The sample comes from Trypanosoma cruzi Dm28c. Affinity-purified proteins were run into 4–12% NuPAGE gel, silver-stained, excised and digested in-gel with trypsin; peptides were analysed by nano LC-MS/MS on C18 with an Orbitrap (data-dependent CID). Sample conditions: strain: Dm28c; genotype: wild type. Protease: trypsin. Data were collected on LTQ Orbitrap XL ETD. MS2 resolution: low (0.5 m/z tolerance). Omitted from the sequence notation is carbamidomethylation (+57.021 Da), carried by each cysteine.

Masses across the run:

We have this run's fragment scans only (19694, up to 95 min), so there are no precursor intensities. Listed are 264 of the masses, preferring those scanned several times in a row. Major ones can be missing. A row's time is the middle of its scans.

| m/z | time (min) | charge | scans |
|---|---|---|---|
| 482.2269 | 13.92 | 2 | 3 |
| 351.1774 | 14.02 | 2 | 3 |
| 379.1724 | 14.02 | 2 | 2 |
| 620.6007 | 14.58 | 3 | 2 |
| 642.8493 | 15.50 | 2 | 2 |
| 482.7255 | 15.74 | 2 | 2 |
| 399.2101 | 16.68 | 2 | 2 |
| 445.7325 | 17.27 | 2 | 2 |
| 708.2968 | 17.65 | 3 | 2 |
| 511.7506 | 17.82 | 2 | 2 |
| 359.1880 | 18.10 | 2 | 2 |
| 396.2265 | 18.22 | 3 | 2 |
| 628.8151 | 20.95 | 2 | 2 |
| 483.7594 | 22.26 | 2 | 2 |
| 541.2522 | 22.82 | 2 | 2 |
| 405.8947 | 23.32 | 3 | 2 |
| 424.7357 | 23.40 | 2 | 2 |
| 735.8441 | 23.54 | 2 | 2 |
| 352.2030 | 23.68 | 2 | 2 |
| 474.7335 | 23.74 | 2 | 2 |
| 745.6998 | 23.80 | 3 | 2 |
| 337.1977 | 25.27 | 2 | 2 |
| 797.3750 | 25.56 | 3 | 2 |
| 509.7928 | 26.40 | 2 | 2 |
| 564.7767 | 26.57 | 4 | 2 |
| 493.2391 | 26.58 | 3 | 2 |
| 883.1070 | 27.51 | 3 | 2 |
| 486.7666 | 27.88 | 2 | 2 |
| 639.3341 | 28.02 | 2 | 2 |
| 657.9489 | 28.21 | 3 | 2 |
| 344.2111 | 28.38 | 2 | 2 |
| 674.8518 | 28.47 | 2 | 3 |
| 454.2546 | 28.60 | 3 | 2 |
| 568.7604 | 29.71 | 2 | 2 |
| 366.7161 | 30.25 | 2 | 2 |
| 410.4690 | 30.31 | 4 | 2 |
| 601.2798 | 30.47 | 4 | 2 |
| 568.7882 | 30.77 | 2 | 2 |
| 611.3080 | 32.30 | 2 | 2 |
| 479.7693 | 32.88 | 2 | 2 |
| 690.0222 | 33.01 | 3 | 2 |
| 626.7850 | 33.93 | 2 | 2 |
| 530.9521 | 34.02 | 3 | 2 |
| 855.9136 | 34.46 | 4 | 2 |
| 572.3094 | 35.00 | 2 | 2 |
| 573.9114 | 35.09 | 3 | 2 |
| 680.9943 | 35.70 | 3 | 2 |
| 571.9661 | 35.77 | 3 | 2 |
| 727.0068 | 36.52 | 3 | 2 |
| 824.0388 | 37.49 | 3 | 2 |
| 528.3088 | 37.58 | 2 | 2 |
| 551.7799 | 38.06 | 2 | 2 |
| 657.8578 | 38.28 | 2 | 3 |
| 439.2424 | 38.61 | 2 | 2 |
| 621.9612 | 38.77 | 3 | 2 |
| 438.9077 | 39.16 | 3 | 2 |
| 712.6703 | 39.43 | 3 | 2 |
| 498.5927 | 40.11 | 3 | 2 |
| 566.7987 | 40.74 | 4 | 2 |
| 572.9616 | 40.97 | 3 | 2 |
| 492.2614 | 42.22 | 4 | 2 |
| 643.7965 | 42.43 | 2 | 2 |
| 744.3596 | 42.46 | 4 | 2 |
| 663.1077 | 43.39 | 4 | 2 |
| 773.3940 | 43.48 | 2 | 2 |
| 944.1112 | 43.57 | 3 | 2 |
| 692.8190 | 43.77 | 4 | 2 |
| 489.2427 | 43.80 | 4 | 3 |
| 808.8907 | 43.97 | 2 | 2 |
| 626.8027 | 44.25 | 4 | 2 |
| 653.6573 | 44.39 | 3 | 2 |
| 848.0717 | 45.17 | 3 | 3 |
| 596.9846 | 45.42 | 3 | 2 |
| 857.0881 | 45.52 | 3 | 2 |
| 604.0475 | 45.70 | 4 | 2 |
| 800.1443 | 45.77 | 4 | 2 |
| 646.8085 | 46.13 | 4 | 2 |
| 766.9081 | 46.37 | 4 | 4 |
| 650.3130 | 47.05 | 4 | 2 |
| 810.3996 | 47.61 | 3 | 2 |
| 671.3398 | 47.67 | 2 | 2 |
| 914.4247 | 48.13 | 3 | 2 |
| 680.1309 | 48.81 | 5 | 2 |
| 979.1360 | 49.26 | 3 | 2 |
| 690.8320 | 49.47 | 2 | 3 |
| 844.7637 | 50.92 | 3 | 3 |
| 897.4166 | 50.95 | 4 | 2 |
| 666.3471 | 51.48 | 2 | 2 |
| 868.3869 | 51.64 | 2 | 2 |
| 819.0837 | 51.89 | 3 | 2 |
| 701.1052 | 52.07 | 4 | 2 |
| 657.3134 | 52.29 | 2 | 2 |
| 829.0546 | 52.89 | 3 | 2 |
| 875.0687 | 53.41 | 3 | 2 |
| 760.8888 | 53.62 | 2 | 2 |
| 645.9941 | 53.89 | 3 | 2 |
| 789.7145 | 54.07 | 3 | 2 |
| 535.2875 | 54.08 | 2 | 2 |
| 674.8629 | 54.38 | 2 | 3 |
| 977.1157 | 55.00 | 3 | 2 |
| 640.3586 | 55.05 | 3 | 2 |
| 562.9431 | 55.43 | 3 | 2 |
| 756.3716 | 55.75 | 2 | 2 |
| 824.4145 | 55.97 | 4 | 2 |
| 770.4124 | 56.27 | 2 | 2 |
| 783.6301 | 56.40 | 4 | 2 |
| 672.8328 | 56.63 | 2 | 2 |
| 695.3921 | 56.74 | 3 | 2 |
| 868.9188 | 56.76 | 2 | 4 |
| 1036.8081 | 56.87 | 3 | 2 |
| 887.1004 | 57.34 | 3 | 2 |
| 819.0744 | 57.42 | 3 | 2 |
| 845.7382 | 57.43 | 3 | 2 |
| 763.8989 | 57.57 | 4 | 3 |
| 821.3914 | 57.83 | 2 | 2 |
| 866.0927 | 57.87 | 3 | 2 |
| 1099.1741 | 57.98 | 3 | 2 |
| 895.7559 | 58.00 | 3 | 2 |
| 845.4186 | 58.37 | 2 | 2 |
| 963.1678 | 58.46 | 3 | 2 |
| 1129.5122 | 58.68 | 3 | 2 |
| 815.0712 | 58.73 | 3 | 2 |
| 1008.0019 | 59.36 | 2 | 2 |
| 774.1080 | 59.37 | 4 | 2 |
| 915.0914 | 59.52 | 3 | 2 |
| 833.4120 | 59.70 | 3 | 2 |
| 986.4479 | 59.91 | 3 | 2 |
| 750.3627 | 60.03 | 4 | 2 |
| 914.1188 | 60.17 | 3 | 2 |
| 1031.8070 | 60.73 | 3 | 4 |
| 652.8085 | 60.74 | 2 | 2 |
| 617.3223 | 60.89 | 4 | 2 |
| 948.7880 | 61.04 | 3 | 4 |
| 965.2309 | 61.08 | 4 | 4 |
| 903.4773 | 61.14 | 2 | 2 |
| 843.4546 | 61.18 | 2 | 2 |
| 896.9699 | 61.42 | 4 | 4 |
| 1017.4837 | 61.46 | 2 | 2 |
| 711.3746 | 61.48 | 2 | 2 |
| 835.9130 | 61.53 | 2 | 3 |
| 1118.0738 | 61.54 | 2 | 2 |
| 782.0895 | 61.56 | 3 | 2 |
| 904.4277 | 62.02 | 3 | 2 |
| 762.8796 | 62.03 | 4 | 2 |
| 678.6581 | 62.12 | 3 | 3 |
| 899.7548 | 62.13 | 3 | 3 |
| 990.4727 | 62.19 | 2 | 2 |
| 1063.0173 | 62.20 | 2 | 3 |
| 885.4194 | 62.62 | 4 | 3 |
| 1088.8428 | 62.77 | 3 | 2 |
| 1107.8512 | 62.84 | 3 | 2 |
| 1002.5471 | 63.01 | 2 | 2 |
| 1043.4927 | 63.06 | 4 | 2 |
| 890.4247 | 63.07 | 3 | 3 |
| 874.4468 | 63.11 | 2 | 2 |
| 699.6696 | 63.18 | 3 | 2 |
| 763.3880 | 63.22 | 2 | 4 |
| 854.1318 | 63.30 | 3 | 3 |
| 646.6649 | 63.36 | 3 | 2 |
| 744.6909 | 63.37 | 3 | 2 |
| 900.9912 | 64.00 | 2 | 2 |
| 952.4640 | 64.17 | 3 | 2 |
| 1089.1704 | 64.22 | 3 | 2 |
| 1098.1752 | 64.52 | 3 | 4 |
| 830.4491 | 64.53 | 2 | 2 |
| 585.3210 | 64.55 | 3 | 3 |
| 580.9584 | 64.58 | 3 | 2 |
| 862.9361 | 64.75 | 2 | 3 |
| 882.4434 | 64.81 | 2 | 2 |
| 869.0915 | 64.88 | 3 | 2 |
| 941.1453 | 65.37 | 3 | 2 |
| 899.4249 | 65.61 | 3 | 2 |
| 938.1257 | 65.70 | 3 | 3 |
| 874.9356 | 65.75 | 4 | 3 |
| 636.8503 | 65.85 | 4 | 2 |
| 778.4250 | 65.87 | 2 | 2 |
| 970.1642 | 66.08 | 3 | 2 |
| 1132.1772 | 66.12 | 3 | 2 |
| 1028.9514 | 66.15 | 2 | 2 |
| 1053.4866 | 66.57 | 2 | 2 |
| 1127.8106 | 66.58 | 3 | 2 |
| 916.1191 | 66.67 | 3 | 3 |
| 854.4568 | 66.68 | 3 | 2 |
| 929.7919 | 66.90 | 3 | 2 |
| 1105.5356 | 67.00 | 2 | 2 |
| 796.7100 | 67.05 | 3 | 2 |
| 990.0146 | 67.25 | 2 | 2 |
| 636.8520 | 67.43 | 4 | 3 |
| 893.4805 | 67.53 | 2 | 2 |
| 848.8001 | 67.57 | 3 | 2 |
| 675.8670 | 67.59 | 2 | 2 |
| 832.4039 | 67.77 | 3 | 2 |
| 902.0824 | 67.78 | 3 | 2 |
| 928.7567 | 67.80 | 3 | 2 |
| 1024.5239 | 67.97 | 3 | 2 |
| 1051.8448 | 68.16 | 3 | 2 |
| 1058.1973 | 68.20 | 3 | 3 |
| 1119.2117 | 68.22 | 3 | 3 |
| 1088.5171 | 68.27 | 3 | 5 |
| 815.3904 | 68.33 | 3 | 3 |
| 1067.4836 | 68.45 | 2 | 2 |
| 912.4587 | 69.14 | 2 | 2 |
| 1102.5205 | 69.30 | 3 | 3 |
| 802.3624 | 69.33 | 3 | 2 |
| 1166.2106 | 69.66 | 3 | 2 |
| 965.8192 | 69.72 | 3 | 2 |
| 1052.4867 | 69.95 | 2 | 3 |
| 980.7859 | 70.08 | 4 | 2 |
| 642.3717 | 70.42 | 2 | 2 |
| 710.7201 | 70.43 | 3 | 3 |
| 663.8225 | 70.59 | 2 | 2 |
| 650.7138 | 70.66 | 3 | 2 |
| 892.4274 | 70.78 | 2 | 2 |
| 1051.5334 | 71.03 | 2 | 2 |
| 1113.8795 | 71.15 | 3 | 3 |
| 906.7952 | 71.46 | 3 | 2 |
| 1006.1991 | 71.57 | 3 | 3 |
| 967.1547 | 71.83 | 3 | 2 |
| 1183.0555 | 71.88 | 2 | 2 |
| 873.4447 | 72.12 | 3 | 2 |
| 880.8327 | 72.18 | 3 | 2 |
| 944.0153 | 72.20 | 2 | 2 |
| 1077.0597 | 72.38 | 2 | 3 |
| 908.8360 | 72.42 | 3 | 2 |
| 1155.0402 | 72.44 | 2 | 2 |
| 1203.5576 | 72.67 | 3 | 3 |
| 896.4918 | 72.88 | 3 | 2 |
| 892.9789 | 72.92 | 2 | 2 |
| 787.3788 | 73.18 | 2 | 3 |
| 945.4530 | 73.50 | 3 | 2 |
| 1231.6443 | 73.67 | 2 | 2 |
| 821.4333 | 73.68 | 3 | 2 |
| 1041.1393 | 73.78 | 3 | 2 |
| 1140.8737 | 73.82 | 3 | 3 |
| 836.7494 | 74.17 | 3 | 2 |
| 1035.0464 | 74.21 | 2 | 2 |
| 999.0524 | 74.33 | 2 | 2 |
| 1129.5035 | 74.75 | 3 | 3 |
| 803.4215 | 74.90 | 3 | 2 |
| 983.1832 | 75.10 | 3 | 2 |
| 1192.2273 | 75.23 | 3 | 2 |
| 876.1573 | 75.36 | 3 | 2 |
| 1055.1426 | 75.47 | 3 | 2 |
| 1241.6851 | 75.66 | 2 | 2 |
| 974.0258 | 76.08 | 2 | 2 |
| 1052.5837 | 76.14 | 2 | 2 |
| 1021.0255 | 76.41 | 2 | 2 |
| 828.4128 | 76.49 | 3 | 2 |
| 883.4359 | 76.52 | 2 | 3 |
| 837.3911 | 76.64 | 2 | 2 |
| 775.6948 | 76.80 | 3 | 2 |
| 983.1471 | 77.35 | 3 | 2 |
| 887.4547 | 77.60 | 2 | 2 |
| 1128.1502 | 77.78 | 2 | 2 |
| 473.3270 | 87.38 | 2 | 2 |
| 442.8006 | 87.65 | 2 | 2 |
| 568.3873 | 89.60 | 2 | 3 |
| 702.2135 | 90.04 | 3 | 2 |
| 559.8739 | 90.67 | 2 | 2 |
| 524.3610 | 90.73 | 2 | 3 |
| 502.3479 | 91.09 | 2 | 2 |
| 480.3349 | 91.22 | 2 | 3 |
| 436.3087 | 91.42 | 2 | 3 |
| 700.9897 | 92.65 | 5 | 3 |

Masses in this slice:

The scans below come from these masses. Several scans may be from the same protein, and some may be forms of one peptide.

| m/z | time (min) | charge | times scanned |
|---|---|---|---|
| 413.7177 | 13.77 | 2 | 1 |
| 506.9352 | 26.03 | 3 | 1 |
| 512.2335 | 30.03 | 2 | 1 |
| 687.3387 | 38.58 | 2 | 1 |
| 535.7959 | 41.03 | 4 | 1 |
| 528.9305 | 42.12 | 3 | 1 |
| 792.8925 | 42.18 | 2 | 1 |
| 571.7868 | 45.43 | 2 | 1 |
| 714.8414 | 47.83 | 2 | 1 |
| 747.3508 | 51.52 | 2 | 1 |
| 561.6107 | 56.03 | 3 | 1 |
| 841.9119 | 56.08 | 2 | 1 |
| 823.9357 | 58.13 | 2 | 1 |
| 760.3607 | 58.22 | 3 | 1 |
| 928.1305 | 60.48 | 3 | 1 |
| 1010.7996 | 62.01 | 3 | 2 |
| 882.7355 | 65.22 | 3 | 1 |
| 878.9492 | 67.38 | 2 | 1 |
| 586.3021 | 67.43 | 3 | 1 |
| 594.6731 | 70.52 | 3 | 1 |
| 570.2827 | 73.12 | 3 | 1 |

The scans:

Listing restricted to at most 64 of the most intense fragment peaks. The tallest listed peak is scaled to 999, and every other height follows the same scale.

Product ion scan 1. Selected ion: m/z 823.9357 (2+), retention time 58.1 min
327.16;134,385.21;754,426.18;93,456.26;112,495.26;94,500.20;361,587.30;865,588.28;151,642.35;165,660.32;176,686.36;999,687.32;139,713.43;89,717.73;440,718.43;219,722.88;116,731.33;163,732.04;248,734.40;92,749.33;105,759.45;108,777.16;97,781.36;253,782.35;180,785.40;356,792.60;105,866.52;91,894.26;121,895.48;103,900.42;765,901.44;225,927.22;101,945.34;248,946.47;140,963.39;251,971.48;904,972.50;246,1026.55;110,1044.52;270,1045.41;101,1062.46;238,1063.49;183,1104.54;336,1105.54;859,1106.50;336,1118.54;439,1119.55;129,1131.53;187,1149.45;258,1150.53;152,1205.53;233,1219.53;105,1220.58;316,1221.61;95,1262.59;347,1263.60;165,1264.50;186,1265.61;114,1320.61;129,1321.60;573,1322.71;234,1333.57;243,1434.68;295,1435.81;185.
Annotated peaks: 327.16 = b3; 717.73 = y12++; 781.36 = y6; 866.52 = b8; 894.26 = y7; 1104.54 = y9; 1219.53 = y10; 1320.61 = y11
Best match: NVITDPLLNEYEVK
Reliability: 90%
Source protein: PGAP2IP C-terminal nuclease-like domain-containing protein (TCDM_01544, V5B8L7)

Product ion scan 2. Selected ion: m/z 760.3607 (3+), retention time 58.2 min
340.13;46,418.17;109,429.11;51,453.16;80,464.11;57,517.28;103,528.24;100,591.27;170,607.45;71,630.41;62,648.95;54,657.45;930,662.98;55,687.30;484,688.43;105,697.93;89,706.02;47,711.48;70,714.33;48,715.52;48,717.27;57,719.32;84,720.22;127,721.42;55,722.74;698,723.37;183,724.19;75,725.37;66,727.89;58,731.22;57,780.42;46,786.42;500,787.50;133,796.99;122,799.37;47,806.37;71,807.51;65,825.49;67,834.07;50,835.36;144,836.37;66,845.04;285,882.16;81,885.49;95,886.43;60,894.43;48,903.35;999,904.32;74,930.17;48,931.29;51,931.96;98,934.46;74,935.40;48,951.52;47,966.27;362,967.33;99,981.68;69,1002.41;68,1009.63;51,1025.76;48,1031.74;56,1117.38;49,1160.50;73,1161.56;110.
Annotated peaks: 418.17 = y4; 517.28 = y5; 591.27 = b5; 630.41 = y6; 657.45 = y13++; 687.30 = y7; 688.43 = y7 M+1; 697.93 = b12++; 720.22 = b6; 722.74 = y14++; 780.42 = y15++; 786.42 = y8; 787.50 = y8 M+1; 796.99 = b14++; 825.49 = b15++; 835.36 = b7; 836.37 = b7 M+1; 845.04 = y16++; 882.16 = b16++; 885.49 = y9; 886.43 = y9 M+1; 894.43 = y17++; 966.27 = b8; 967.33 = b8 M+1
Best match: YQEAVEDMPCGNVVGLVGVDK
Reliability: 99%
Source protein: Putative elongation factor 2 (C4B63_13g152, A0A2V2VV12)

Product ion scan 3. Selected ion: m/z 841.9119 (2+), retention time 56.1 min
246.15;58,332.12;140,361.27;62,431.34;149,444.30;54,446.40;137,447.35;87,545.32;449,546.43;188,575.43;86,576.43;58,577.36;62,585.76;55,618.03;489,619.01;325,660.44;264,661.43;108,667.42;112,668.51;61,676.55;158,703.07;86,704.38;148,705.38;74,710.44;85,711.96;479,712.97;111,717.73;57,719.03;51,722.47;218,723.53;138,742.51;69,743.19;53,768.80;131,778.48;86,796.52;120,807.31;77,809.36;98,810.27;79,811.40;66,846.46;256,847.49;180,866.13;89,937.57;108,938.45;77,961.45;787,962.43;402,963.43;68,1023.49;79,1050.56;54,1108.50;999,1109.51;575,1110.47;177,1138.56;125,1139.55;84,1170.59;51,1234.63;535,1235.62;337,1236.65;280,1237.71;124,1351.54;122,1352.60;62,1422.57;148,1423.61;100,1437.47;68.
Annotated peaks: 246.15 = y2; 332.12 = b3; 446.40 = y4; 545.32 = y5; 546.43 = y5 M+1; 575.43 = b5; 660.44 = y6; 661.43 = y6 M+1; 667.42 = y11-H2O++; 676.55 = y11++; 703.07 = y12-H2O++; 704.38 = b6-H2O; 711.96 = y12++; 722.47 = b6; 846.46 = y7; 847.49 = y7 M+1; 961.45 = y8; 962.43 = y8 M+1; 1023.49 = b8; 1108.50 = y9; 1109.51 = y9 M+1; 1138.56 = b9; 1139.55 = b9 M+1; 1236.65 = y10; 1351.54 = y11; 1352.60 = y11 M+1; 1422.57 = y12; 1423.61 = y12 M+1
Best match: FLADKFDWDVAEAR
Reliability: 99%
Source protein: Putative elongation factor 2 (C4B63_13g152, A0A2V2VV12)

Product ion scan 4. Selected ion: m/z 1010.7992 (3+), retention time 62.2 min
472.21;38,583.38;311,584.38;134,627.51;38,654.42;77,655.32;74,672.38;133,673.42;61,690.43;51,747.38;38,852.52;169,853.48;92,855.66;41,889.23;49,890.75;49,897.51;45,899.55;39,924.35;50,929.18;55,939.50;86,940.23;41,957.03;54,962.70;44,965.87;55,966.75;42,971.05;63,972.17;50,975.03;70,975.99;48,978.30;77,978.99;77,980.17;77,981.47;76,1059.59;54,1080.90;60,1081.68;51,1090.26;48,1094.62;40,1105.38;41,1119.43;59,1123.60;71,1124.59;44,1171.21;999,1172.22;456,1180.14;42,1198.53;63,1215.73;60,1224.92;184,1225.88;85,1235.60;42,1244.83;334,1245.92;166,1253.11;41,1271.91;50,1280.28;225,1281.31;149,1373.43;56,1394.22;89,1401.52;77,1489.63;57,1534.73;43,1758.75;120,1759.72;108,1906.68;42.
Annotated peaks: 472.21 = b6; 583.38 = y5; 584.38 = y5 M+1; 672.38 = b8-H2O; 690.43 = b8; 852.52 = y8; 853.48 = y8 M+1; 855.66 = y14++; 897.51 = b10-H2O; 929.18 = y15++; 1090.26 = b19++; 1171.21 = y19++; 1224.92 = b22++; 1235.60 = y20-H2O++; 1244.83 = y20++; 1280.28 = y21++; 1394.22 = b25++
Best match: AGTGGQAFPQCVFDHWQQYPGDPLEPK
Reliability: 90%
Source protein: Putative elongation factor 2 (C4B63_13g152, A0A2V2VV12)

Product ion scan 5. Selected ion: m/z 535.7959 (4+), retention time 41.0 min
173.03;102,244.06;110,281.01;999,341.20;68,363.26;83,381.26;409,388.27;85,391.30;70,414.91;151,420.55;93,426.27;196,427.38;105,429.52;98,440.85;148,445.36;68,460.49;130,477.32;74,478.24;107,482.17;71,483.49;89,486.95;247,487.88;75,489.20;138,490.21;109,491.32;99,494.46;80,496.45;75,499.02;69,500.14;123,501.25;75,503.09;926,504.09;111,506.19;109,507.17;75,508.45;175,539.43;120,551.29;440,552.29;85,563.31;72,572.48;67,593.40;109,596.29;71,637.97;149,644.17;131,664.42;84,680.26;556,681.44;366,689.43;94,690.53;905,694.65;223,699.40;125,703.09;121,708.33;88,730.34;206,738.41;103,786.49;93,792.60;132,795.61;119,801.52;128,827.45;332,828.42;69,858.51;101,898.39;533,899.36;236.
Annotated peaks: 363.26 = b7++; 381.26 = y6++; 388.27 = y3; 426.27 = b4; 539.43 = b5; 551.29 = y4; 552.29 = y4 M+1; 572.48 = y15+++; 596.29 = b6; 644.17 = y11++; 664.42 = y5; 690.53 = b13++; 708.33 = y12++ or b7-NH3; 795.61 = b15++; 801.52 = y14++
Best match: RGVIIGEENRPGTPIYNVR
Reliability: 99%
Source protein: Putative elongation factor 2 (C4B63_13g152, A0A2V2VV12)

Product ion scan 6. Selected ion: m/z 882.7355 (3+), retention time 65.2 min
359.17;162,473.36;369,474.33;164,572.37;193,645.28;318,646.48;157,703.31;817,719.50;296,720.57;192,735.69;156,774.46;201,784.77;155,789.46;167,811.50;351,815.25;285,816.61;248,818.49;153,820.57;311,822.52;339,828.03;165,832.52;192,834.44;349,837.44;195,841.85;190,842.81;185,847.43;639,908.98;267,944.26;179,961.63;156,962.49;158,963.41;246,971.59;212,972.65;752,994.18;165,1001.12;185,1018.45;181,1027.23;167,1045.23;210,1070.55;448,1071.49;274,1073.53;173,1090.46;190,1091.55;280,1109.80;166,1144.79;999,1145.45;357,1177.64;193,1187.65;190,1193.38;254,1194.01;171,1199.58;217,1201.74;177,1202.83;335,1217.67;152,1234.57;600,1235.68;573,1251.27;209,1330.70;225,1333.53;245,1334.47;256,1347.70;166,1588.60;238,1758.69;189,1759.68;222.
Annotated peaks: 359.17 = y3; 703.31 = y7; 774.46 = y8; 811.50 = b8; 963.41 = b18-H2O++; 971.59 = b9; 972.65 = b18++; 1001.12 = b19++; 1070.55 = b10; 1071.49 = b10 M+1; 1144.79 = b22++; 1187.65 = y12; 1199.58 = b11; 1330.70 = b12; 1588.60 = b14; 1758.69 = b16; 1759.68 = b16 M+1
Best match: GAPLTEELCVEMEEGLNAGSEADPK
Reliability: 99%
Source protein: Putative elongation factor 2 (C4B63_13g152, A0A2V2VV12)

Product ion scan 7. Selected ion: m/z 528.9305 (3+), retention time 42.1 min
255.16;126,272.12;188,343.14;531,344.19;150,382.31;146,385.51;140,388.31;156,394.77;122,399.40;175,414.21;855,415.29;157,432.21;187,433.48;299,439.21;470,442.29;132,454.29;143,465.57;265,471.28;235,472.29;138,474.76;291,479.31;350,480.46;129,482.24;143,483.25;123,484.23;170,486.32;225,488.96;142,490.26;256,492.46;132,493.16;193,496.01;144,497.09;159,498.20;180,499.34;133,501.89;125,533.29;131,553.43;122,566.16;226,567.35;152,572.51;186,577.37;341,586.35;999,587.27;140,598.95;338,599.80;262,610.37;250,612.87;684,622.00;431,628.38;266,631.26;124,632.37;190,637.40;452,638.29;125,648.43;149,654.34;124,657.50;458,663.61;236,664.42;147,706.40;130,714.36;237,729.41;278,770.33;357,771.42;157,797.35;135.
Annotated peaks: 255.16 = y2-NH3; 272.12 = y2; 343.14 = y3; 394.77 = y7++; 399.40 = b6++; 414.21 = y4; 415.29 = y4 M+1; 474.76 = y8++; 479.31 = b7++; 498.20 = y5-NH3; 577.37 = b9-H2O++; 586.35 = b9++; 612.87 = b10-H2O++; 622.00 = b10++; 628.38 = y6; 637.40 = b5; 638.29 = b5 M+1; 657.50 = b11++; 797.35 = b6
Best match: RVFYACCLTAAPR
Reliability: 99%
Source protein: Putative elongation factor 2 (C4B63_13g152, A0A2V2VV12)

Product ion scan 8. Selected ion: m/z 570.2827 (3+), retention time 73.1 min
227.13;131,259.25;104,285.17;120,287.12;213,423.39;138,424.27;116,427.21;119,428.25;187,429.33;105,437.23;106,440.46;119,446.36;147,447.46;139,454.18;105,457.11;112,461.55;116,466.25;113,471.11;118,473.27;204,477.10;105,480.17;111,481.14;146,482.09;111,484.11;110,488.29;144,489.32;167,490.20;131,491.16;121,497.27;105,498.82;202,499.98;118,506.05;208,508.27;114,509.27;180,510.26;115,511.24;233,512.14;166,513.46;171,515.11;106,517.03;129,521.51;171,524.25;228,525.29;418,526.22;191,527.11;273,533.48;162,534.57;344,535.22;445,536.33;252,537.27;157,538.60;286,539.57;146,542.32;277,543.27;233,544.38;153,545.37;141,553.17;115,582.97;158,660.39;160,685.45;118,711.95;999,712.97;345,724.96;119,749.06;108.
Compared with scan 3, this peptide measures about 26.02 Da heavier. Shared peaks include scan 3's y4, y6 and y12++.
Annotated peaks: 259.25 = a2; 287.12 = b2; 446.36 = y4; 473.27 = b4; 525.29 = b8++; 582.97 = b9++; 660.39 = y6; 711.95 = y12++
Best match: [+26.0157]-FLADKFDWDVAEAR
Reliability: 80%
Source protein: Putative elongation factor 2 (C4B63_13g152, A0A2V2VV12), if the peptide is right

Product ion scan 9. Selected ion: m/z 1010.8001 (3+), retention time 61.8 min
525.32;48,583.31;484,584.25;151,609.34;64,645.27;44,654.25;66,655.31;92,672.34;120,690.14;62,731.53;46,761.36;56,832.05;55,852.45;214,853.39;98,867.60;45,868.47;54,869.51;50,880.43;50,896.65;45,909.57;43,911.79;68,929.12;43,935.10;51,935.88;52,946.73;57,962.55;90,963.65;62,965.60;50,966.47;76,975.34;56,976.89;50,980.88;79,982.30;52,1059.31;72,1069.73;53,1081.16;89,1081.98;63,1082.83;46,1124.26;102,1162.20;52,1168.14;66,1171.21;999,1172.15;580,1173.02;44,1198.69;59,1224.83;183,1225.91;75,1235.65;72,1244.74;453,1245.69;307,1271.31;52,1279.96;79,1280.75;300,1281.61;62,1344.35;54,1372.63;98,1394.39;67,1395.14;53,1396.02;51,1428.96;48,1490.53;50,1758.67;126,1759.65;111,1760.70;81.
The same precursor as scan 4 and at about the same time. Shared peaks include that scan's b8, b22++, y5, y8, y15++, y19++ and y20++.
Annotated peaks: 583.31 = y5; 584.25 = y5 M+1; 672.34 = b8-H2O; 690.14 = b8; 852.45 = y8; 853.39 = y8 M+1; 880.43 = b16++; 929.12 = y15++; 1081.16 = b19-H2O++; 1171.21 = y19++; 1224.83 = b22++; 1244.74 = y20++; 1344.35 = y22++; 1372.63 = y23++
Best match: AGTGGQAFPQCVFDHWQQYPGDPLEPK
Reliability: 90%
Source protein: Putative elongation factor 2 (C4B63_13g152, A0A2V2VV12)

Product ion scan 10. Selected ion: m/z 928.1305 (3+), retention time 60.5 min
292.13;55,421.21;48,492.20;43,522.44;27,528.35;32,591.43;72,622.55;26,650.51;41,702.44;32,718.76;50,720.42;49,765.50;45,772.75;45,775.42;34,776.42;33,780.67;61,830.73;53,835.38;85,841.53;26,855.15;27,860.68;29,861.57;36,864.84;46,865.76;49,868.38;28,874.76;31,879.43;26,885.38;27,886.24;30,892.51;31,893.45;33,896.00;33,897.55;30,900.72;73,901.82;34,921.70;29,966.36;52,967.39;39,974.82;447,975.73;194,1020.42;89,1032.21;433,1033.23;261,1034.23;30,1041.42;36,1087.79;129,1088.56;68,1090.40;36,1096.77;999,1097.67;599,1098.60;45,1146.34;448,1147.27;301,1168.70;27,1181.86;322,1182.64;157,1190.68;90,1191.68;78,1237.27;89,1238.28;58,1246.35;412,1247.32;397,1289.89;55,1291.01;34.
Compared with scan 2, the neutral mass is about 503.31 Da heavier. The peaks in common include that scan's b5, b6, b7 and b8. Moved by the same mass, divided by the ion's charge: scan 2's y4 to 921.70 (y8 here), y5 to 1020.42 (y9 here), y7 to 1190.68 (y11 here), y8 to 1289.89 (y12 here), y14++ to 974.82 (y18++ here).
Annotated peaks: 292.13 = b2; 421.21 = b3; 492.20 = b4; 522.44 = y4; 591.43 = b5; 650.51 = y5; 720.42 = b6; 765.50 = y6; 780.67 = y15++; 835.38 = b7; 860.68 = y16++; 921.70 = y8; 966.36 = b8; 967.39 = b8 M+1; 974.82 = y18++; 1020.42 = y9; 1032.21 = y19++; 1087.79 = y20-H2O++; 1096.77 = y20++; 1146.34 = y21++; 1181.86 = y22++; 1190.68 = y11; 1191.68 = y11 M+1; 1237.27 = y23-H2O++; 1246.35 = y23++; 1289.89 = y12; 1291.01 = y12 M+1
Best match: YQEAVEDMPCGNVVGLVGVDKYIVK
Reliability: 99%
Source protein: Putative elongation factor 2 (C4B63_13g152, A0A2V2VV12)

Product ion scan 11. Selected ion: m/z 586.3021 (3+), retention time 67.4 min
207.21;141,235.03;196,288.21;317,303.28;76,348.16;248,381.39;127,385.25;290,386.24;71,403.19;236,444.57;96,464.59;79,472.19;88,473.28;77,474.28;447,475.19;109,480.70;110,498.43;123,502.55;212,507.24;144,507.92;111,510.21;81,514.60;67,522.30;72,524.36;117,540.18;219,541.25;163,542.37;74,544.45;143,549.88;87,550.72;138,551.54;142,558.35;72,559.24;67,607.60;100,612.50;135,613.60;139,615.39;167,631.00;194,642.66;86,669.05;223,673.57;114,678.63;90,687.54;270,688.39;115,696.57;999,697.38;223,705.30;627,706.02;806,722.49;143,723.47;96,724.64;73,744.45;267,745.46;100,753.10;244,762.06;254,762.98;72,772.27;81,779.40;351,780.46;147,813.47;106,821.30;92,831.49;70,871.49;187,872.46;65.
Annotated peaks: 207.21 = a2; 235.03 = b2; 288.21 = y2; 348.16 = b3; 385.25 = y3-H2O; 403.19 = y3; 474.28 = y4; 475.19 = y4 M+1; 507.24 = y9++; 558.35 = y5-NH3; 607.60 = y11++; 615.39 = b6; 696.57 = y13-H2O++; 705.30 = y13++; 722.49 = y6; 744.45 = b7; 745.46 = b7 M+1; 762.06 = y14++; 779.40 = y7; 780.46 = y7 M+1; 831.49 = b8
Best match: AYLPVAESFGFTADLR
Reliability: 99%
Source protein: Putative elongation factor 2 (C4B63_13g152, A0A2V2VV12)

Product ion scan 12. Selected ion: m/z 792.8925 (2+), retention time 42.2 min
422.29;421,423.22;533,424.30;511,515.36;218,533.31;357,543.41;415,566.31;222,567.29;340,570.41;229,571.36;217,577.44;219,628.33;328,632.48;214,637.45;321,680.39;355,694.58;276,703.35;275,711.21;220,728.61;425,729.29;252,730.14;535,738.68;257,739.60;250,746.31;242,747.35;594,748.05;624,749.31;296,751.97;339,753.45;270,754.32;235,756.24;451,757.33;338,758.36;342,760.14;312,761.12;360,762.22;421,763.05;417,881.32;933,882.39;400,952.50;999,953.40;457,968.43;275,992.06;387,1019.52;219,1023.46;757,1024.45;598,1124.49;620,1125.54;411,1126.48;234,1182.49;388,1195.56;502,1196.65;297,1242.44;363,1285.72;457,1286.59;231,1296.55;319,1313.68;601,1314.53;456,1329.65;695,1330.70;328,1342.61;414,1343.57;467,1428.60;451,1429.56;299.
Annotated peaks: 515.36 = y5; 566.31 = b4; 628.33 = y6; 637.45 = b5; 1019.52 = y9; 1182.49 = y10; 1242.44 = b10; 1313.68 = b11; 1314.53 = b11 M+1; 1329.65 = y11; 1330.70 = y11 M+1; 1428.60 = y12; 1429.56 = y12 M+1
Best match: RVFYACCLTAAPR
Reliability: 90%
Source protein: Putative elongation factor 2 (C4B63_13g152, A0A2V2VV12)

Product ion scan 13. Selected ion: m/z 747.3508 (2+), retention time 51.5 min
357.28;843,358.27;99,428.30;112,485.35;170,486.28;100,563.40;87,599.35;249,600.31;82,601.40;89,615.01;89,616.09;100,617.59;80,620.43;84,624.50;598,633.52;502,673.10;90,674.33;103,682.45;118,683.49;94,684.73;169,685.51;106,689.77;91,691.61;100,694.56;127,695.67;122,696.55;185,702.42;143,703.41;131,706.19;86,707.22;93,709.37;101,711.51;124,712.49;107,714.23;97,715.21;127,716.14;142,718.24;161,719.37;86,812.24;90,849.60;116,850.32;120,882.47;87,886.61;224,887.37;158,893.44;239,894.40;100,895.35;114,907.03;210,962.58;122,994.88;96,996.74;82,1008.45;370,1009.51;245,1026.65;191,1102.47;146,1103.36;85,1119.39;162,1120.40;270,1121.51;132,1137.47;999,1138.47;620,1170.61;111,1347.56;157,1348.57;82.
Annotated peaks: 357.28 = y3; 358.27 = y3 M+1; 428.30 = y4; 485.35 = y5; 599.35 = y6; 600.31 = y6 M+1; 601.40 = b5; 624.50 = y11-H2O++; 633.52 = y11++; 893.44 = y8; 894.40 = y8 M+1; 895.35 = b7; 1008.45 = y9; 1009.51 = y9 M+1; 1120.40 = b10-NH3; 1121.51 = b10-NH3 M+1; 1137.47 = y10 or b10; 1347.56 = b12; 1348.57 = b12 M+1
Best match: DLQEDFM[+15.9949]NGAPLK
Reliability: 99%
Source protein: Putative elongation factor 2 (C4B63_13g152, A0A2V2VV12)

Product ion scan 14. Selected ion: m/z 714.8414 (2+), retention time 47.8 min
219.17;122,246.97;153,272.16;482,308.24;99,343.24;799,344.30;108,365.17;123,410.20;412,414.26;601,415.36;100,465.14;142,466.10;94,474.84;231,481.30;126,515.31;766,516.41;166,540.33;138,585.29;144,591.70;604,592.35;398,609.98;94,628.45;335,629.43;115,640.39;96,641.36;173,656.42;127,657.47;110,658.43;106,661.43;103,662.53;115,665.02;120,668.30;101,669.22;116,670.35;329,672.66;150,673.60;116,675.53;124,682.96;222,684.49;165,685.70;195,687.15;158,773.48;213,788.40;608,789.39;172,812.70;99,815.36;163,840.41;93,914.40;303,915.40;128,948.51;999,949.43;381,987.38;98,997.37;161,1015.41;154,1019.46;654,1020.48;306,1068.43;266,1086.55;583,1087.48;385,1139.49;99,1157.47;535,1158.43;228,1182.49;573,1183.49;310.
Relative to scan 7, this peptide measures about 156.10 Da lighter. Recurring here: that scan's y2, y3, y4, y6 and y8++. Shifted by that mass: scan 7's b5 to 481.30 (b4 here), b6 to 641.36 (b5 here).
Annotated peaks: 219.17 = a2; 272.16 = y2; 343.24 = y3; 410.20 = b3; 414.26 = y4; 415.36 = y4 M+1; 474.84 = y8++; 481.30 = b4; 515.31 = y5; 516.41 = y5 M+1; 591.70 = y10++; 628.45 = y6; 629.43 = y6 M+1; 641.36 = b5; 788.40 = y7; 789.39 = y7 M+1; 914.40 = b7; 915.40 = b7 M+1; 948.51 = y8; 949.43 = y8 M+1; 997.37 = b8-H2O; 1015.41 = b8; 1019.46 = y9; 1020.48 = y9 M+1; 1068.43 = b9-H2O; 1086.55 = b9; 1087.48 = b9 M+1; 1139.49 = b10-H2O; 1157.47 = b10; 1158.43 = b10 M+1; 1182.49 = y10; 1183.49 = y10 M+1
Best match: VFYACCLTAAPR
Reliability: 99%
Source protein: Putative elongation factor 2 (C4B63_13g152, A0A2V2VV12)

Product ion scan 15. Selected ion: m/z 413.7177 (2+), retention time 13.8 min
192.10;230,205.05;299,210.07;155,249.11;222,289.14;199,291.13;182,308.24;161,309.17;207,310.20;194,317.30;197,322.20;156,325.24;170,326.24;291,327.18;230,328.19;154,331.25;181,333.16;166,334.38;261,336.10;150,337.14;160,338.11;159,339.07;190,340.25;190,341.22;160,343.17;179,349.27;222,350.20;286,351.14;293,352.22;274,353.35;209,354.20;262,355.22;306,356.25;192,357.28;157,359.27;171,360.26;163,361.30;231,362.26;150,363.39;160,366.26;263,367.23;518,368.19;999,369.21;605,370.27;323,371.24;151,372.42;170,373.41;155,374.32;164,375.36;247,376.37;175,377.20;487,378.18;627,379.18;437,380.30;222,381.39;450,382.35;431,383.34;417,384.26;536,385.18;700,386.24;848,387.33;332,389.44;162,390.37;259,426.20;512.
Annotated peaks: 289.14 = y2; 426.20 = y3
Best match: SANKHNR
Reliability: 60%
Source protein: Putative elongation factor 2 (C4B63_13g152, A0A2V2VV12), if the peptide is right

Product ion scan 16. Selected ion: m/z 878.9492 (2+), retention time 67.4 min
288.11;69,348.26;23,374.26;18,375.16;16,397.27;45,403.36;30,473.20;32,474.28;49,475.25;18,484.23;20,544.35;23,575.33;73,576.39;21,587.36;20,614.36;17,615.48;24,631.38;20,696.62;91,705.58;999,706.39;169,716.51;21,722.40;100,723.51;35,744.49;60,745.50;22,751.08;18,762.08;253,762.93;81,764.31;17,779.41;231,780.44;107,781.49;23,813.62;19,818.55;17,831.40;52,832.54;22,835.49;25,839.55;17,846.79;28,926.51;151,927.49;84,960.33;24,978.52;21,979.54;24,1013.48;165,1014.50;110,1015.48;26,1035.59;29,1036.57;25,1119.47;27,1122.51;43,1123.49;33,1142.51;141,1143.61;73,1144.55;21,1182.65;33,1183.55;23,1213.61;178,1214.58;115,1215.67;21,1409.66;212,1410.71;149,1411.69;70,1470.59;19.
Same neutral mass as scan 11, at another charge and at about the same time. The peaks in common include that scan's b8, y2, y3, y4, y6, y7, y13++ and y14++.
Annotated peaks: 288.11 = y2; 348.26 = b3; 403.36 = y3; 474.28 = y4; 475.25 = y4 M+1; 544.35 = b5; 575.33 = y5; 576.39 = y5 M+1; 615.48 = b6; 696.62 = y13-H2O++; 705.58 = y13++; 716.51 = a7; 722.40 = y6; 723.51 = y6 M+1; 744.49 = b7; 745.50 = b7 M+1; 762.08 = y14++; 779.41 = y7; 780.44 = y7 M+1; 831.40 = b8; 832.54 = b8 M+1; 926.51 = y8; 927.49 = y8 M+1; 978.52 = b9; 1013.48 = y9; 1014.50 = y9 M+1; 1035.59 = b10; 1142.51 = y10; 1143.61 = y10 M+1; 1182.65 = b11; 1183.55 = b11 M+1; 1213.61 = y11; 1214.58 = y11 M+1; 1409.66 = y13; 1410.71 = y13 M+1
Best match: AYLPVAESFGFTADLR
Reliability: 99%
Source protein: Putative elongation factor 2 (C4B63_13g152, A0A2V2VV12)

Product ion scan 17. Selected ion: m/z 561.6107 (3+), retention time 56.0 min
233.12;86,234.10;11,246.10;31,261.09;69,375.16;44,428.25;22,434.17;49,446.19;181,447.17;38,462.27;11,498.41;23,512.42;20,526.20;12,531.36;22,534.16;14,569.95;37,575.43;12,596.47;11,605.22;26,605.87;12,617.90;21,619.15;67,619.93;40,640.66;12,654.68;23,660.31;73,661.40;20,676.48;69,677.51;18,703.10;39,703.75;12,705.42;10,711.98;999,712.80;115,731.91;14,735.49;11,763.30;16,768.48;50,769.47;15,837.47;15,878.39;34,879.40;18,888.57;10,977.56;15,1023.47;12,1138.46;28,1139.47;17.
Same neutral mass as scan 3, at another charge and at about the same time. Recurring here: scan 3's b8, b9, y2, y4, y6, y11++ and y12++.
Annotated peaks: 233.12 = a2; 246.10 = y2; 261.09 = b2; 375.16 = y3; 428.25 = y4-H2O; 446.19 = y4; 569.95 = b9++; 654.68 = b11++; 660.31 = y6; 661.40 = y6 M+1; 676.48 = y11++; 711.98 = y12++; 768.48 = y13++; 1023.47 = b8; 1138.46 = b9; 1139.47 = b9 M+1
Best match: FLADKFDWDVAEAR
Reliability: 99%
Source protein: Putative elongation factor 2 (C4B63_13g152, A0A2V2VV12)

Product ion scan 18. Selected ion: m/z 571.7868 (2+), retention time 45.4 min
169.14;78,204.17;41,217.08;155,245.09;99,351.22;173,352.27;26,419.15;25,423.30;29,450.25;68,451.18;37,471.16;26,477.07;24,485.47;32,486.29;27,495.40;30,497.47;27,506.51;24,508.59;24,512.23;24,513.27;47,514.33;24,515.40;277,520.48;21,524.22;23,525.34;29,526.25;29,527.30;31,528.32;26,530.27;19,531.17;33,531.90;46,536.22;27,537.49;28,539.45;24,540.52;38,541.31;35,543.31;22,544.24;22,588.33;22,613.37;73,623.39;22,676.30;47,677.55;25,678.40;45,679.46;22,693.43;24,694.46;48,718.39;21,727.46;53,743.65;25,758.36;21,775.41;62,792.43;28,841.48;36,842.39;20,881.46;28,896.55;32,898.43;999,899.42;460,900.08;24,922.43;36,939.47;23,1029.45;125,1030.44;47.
Annotated peaks: 204.17 = y2; 217.08 = a2; 245.09 = b2; 351.22 = y3; 352.27 = y3 M+1; 450.25 = y4; 512.23 = b5-H2O; 513.27 = b5-NH3; 515.40 = y9++; 530.27 = b5; 613.37 = y5; 676.30 = b6-NH3; 693.43 = b6; 727.46 = y6; 775.41 = b7-NH3; 792.43 = b7; 841.48 = y7; 842.39 = y7 M+1; 881.46 = y8-NH3; 898.43 = y8; 899.42 = y8 M+1; 922.43 = b8-NH3; 939.47 = b8; 1029.45 = y9; 1030.44 = y9 M+1
Best match: IMGNNYVFGK
Reliability: 99%
Source protein: Putative elongation factor 2 (C4B63_13g152, A0A2V2VV12)

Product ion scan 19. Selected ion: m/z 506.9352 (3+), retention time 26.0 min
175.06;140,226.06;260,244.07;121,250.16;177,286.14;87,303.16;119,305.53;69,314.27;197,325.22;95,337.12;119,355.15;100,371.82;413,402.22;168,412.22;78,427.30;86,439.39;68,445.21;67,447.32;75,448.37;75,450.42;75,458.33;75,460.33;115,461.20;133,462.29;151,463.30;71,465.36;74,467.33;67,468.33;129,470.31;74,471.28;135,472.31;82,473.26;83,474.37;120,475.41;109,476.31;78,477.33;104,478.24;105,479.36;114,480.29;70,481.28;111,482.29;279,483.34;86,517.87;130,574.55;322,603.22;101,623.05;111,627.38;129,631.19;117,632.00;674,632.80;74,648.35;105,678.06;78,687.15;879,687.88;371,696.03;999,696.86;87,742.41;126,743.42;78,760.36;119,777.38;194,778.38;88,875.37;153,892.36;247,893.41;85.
Annotated peaks: 175.06 = y1; 250.16 = y4++; 286.14 = y2-NH3; 303.16 = y2; 314.27 = y5++; 355.15 = b3-NH3; 371.82 = y6++; 402.22 = y3; 467.33 = b4-H2O; 481.28 = y4-H2O; 482.29 = y4-NH3; 483.34 = y4-NH3 M+1; 517.87 = y8++; 574.55 = y9++; 627.38 = y5; 632.00 = y10++; 648.35 = b5; 696.03 = y11++; 742.41 = y6; 743.42 = y6 M+1; 777.38 = b6; 778.38 = b6 M+1; 892.36 = b7; 893.41 = b7 M+1
Best match: KQDLYEDKPVQR
Reliability: 99%
Source protein: Putative elongation factor 2 (C4B63_13g152, A0A2V2VV12)

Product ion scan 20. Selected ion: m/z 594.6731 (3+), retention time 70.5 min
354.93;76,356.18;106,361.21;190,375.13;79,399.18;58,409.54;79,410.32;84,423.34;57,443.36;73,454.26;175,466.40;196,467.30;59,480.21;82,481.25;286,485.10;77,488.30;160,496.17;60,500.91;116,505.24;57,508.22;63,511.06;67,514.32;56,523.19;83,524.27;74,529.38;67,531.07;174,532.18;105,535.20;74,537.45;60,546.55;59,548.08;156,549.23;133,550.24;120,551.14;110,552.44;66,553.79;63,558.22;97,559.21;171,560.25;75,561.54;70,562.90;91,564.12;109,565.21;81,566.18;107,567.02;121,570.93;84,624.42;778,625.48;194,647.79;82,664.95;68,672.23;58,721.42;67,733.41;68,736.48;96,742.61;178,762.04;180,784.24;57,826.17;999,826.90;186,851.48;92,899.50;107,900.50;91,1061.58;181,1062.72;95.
Annotated peaks: 361.21 = b7++; 375.13 = y3; 466.40 = b9++; 488.30 = y4; 624.42 = b6; 625.48 = b6 M+1; 647.79 = b12++; 721.42 = b7; 736.48 = y6; 742.61 = y13++; 762.04 = b14++; 826.17 = b15++; 851.48 = y7; 1061.58 = y9; 1062.72 = y9 M+1
Best match: GLKPDIPPLDTFLDKL
Reliability: 99%
Source protein: Putative elongation factor 2 (C4B63_13g152, A0A2V2VV12)

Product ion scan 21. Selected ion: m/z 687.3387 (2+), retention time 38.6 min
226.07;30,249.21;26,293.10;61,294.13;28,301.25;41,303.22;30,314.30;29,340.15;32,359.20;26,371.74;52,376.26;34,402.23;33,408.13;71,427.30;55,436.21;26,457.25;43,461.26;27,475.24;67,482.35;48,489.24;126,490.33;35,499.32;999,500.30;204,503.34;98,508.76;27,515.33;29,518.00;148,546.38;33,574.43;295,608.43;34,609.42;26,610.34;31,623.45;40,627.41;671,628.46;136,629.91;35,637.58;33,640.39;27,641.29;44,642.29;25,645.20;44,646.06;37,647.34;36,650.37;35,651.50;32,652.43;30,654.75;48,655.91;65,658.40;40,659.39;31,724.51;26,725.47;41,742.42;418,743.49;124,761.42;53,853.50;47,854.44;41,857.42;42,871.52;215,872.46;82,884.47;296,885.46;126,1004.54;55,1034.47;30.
Against scan 19, this peptide measures about 145.12 Da lighter. Shared peaks include scan 19's y2, y3, y5, y6, y6++, y8++ and y9++. Shifted by that mass: scan 19's b5 to 503.34 (b4 here).
Annotated peaks: 303.22 = y2; 340.15 = b3; 371.74 = y6++; 402.23 = y3; 436.21 = y7++; 475.24 = a4; 482.35 = y4-NH3; 499.32 = y4; 500.30 = y4 M+1; 503.34 = b4; 518.00 = y8++; 574.43 = y9++; 610.34 = y5-NH3; 627.41 = y5; 628.46 = y5 M+1; 724.51 = y6-H2O; 725.47 = y6-NH3; 742.42 = y6; 743.49 = y6 M+1; 853.50 = y7-H2O; 857.42 = b7-H2O; 871.52 = y7; 872.46 = y7 M+1; 1034.47 = y8
Best match: [-17.0265]-QDLYEDKPVQR
Reliability: 99%
Source protein: Putative elongation factor 2 (C4B63_13g152, A0A2V2VV12)

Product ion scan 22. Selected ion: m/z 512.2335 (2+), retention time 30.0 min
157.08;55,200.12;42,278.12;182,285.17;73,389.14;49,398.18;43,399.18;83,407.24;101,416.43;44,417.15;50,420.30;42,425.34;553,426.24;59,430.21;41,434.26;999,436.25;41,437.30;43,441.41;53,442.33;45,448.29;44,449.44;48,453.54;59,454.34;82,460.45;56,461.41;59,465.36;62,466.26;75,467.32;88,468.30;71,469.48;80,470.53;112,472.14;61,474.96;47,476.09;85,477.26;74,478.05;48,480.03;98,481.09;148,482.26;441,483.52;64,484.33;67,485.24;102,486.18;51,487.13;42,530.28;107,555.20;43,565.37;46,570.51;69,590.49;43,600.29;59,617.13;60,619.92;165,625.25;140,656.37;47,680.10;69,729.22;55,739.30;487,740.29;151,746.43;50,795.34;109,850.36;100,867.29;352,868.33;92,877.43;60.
Annotated peaks: 157.08 = b2; 278.12 = y2; 285.17 = b3; 389.14 = y3-H2O; 399.18 = b4; 407.24 = y3; 425.34 = y7-H2O++; 434.26 = y7++; 530.28 = b5; 600.29 = b6-NH3; 625.25 = y5; 729.22 = b7-NH3; 739.30 = y6; 740.29 = y6 M+1; 746.43 = b7; 850.36 = y7-NH3; 867.29 = y7; 868.33 = y7 M+1; 877.43 = b8
Best match: GVQNMSEMK
Reliability: 99%
Source protein: Putative elongation factor 2 (C4B63_13g152, A0A2V2VV12)

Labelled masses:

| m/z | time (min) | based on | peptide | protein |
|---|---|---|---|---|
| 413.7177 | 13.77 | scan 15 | SANKHNR (uncertain) | Putative elongation factor 2 (A0A2V2VV12), if the peptide is right |
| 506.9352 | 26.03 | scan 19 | KQDLYEDKPVQR | Putative elongation factor 2 (A0A2V2VV12) |
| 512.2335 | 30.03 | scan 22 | GVQNMSEMK | Putative elongation factor 2 (A0A2V2VV12) |
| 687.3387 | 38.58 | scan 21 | [-17.0265]-QDLYEDKPVQR | Putative elongation factor 2 (A0A2V2VV12) |
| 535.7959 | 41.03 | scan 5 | RGVIIGEENRPGTPIYNVR | Putative elongation factor 2 (A0A2V2VV12) |
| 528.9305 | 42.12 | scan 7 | RVFYACCLTAAPR | Putative elongation factor 2 (A0A2V2VV12) |
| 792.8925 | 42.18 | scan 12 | RVFYACCLTAAPR | Putative elongation factor 2 (A0A2V2VV12) |
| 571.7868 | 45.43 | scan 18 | IMGNNYVFGK | Putative elongation factor 2 (A0A2V2VV12) |
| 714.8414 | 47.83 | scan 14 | VFYACCLTAAPR | Putative elongation factor 2 (A0A2V2VV12) |
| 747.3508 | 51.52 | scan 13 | DLQEDFM[+15.9949]NGAPLK | Putative elongation factor 2 (A0A2V2VV12) |
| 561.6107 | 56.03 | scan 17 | FLADKFDWDVAEAR | Putative elongation factor 2 (A0A2V2VV12) |
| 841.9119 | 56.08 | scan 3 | FLADKFDWDVAEAR | Putative elongation factor 2 (A0A2V2VV12) |
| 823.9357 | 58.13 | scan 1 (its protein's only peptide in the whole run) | NVITDPLLNEYEVK | PGAP2IP C-terminal nuclease-like domain-containing protein (V5B8L7) (rests on one peptide) |
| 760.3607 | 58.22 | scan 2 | YQEAVEDMPCGNVVGLVGVDK | Putative elongation factor 2 (A0A2V2VV12) |
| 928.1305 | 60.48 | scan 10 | YQEAVEDMPCGNVVGLVGVDKYIVK | Putative elongation factor 2 (A0A2V2VV12) |
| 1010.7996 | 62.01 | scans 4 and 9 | AGTGGQAFPQCVFDHWQQYPGDPLEPK | Putative elongation factor 2 (A0A2V2VV12) |
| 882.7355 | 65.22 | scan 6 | GAPLTEELCVEMEEGLNAGSEADPK | Putative elongation factor 2 (A0A2V2VV12) |
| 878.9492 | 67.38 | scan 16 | AYLPVAESFGFTADLR | Putative elongation factor 2 (A0A2V2VV12) |
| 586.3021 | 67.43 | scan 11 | AYLPVAESFGFTADLR | Putative elongation factor 2 (A0A2V2VV12) |
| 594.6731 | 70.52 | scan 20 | GLKPDIPPLDTFLDKL | Putative elongation factor 2 (A0A2V2VV12) |
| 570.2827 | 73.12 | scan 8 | [+26.0157]-FLADKFDWDVAEAR (uncertain) | Putative elongation factor 2 (A0A2V2VV12), if the peptide is right |

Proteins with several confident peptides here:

- Scans 2, 3, 4, 5, 6, 7, 9, 10, 11, 12, 13, 14, 16, 17, 18, 19, 20, 21 and 22: 15 peptides of Putative elongation factor 2 (C4B63_13g152, A0A2V2VV12). These scans cover residues 413-434, 442-466, 546-558, 593-617, 622-635, 656-664, 715-727, 755-816 and 831-846 of its 846 residues. Scans 8 and 15 may belong here too.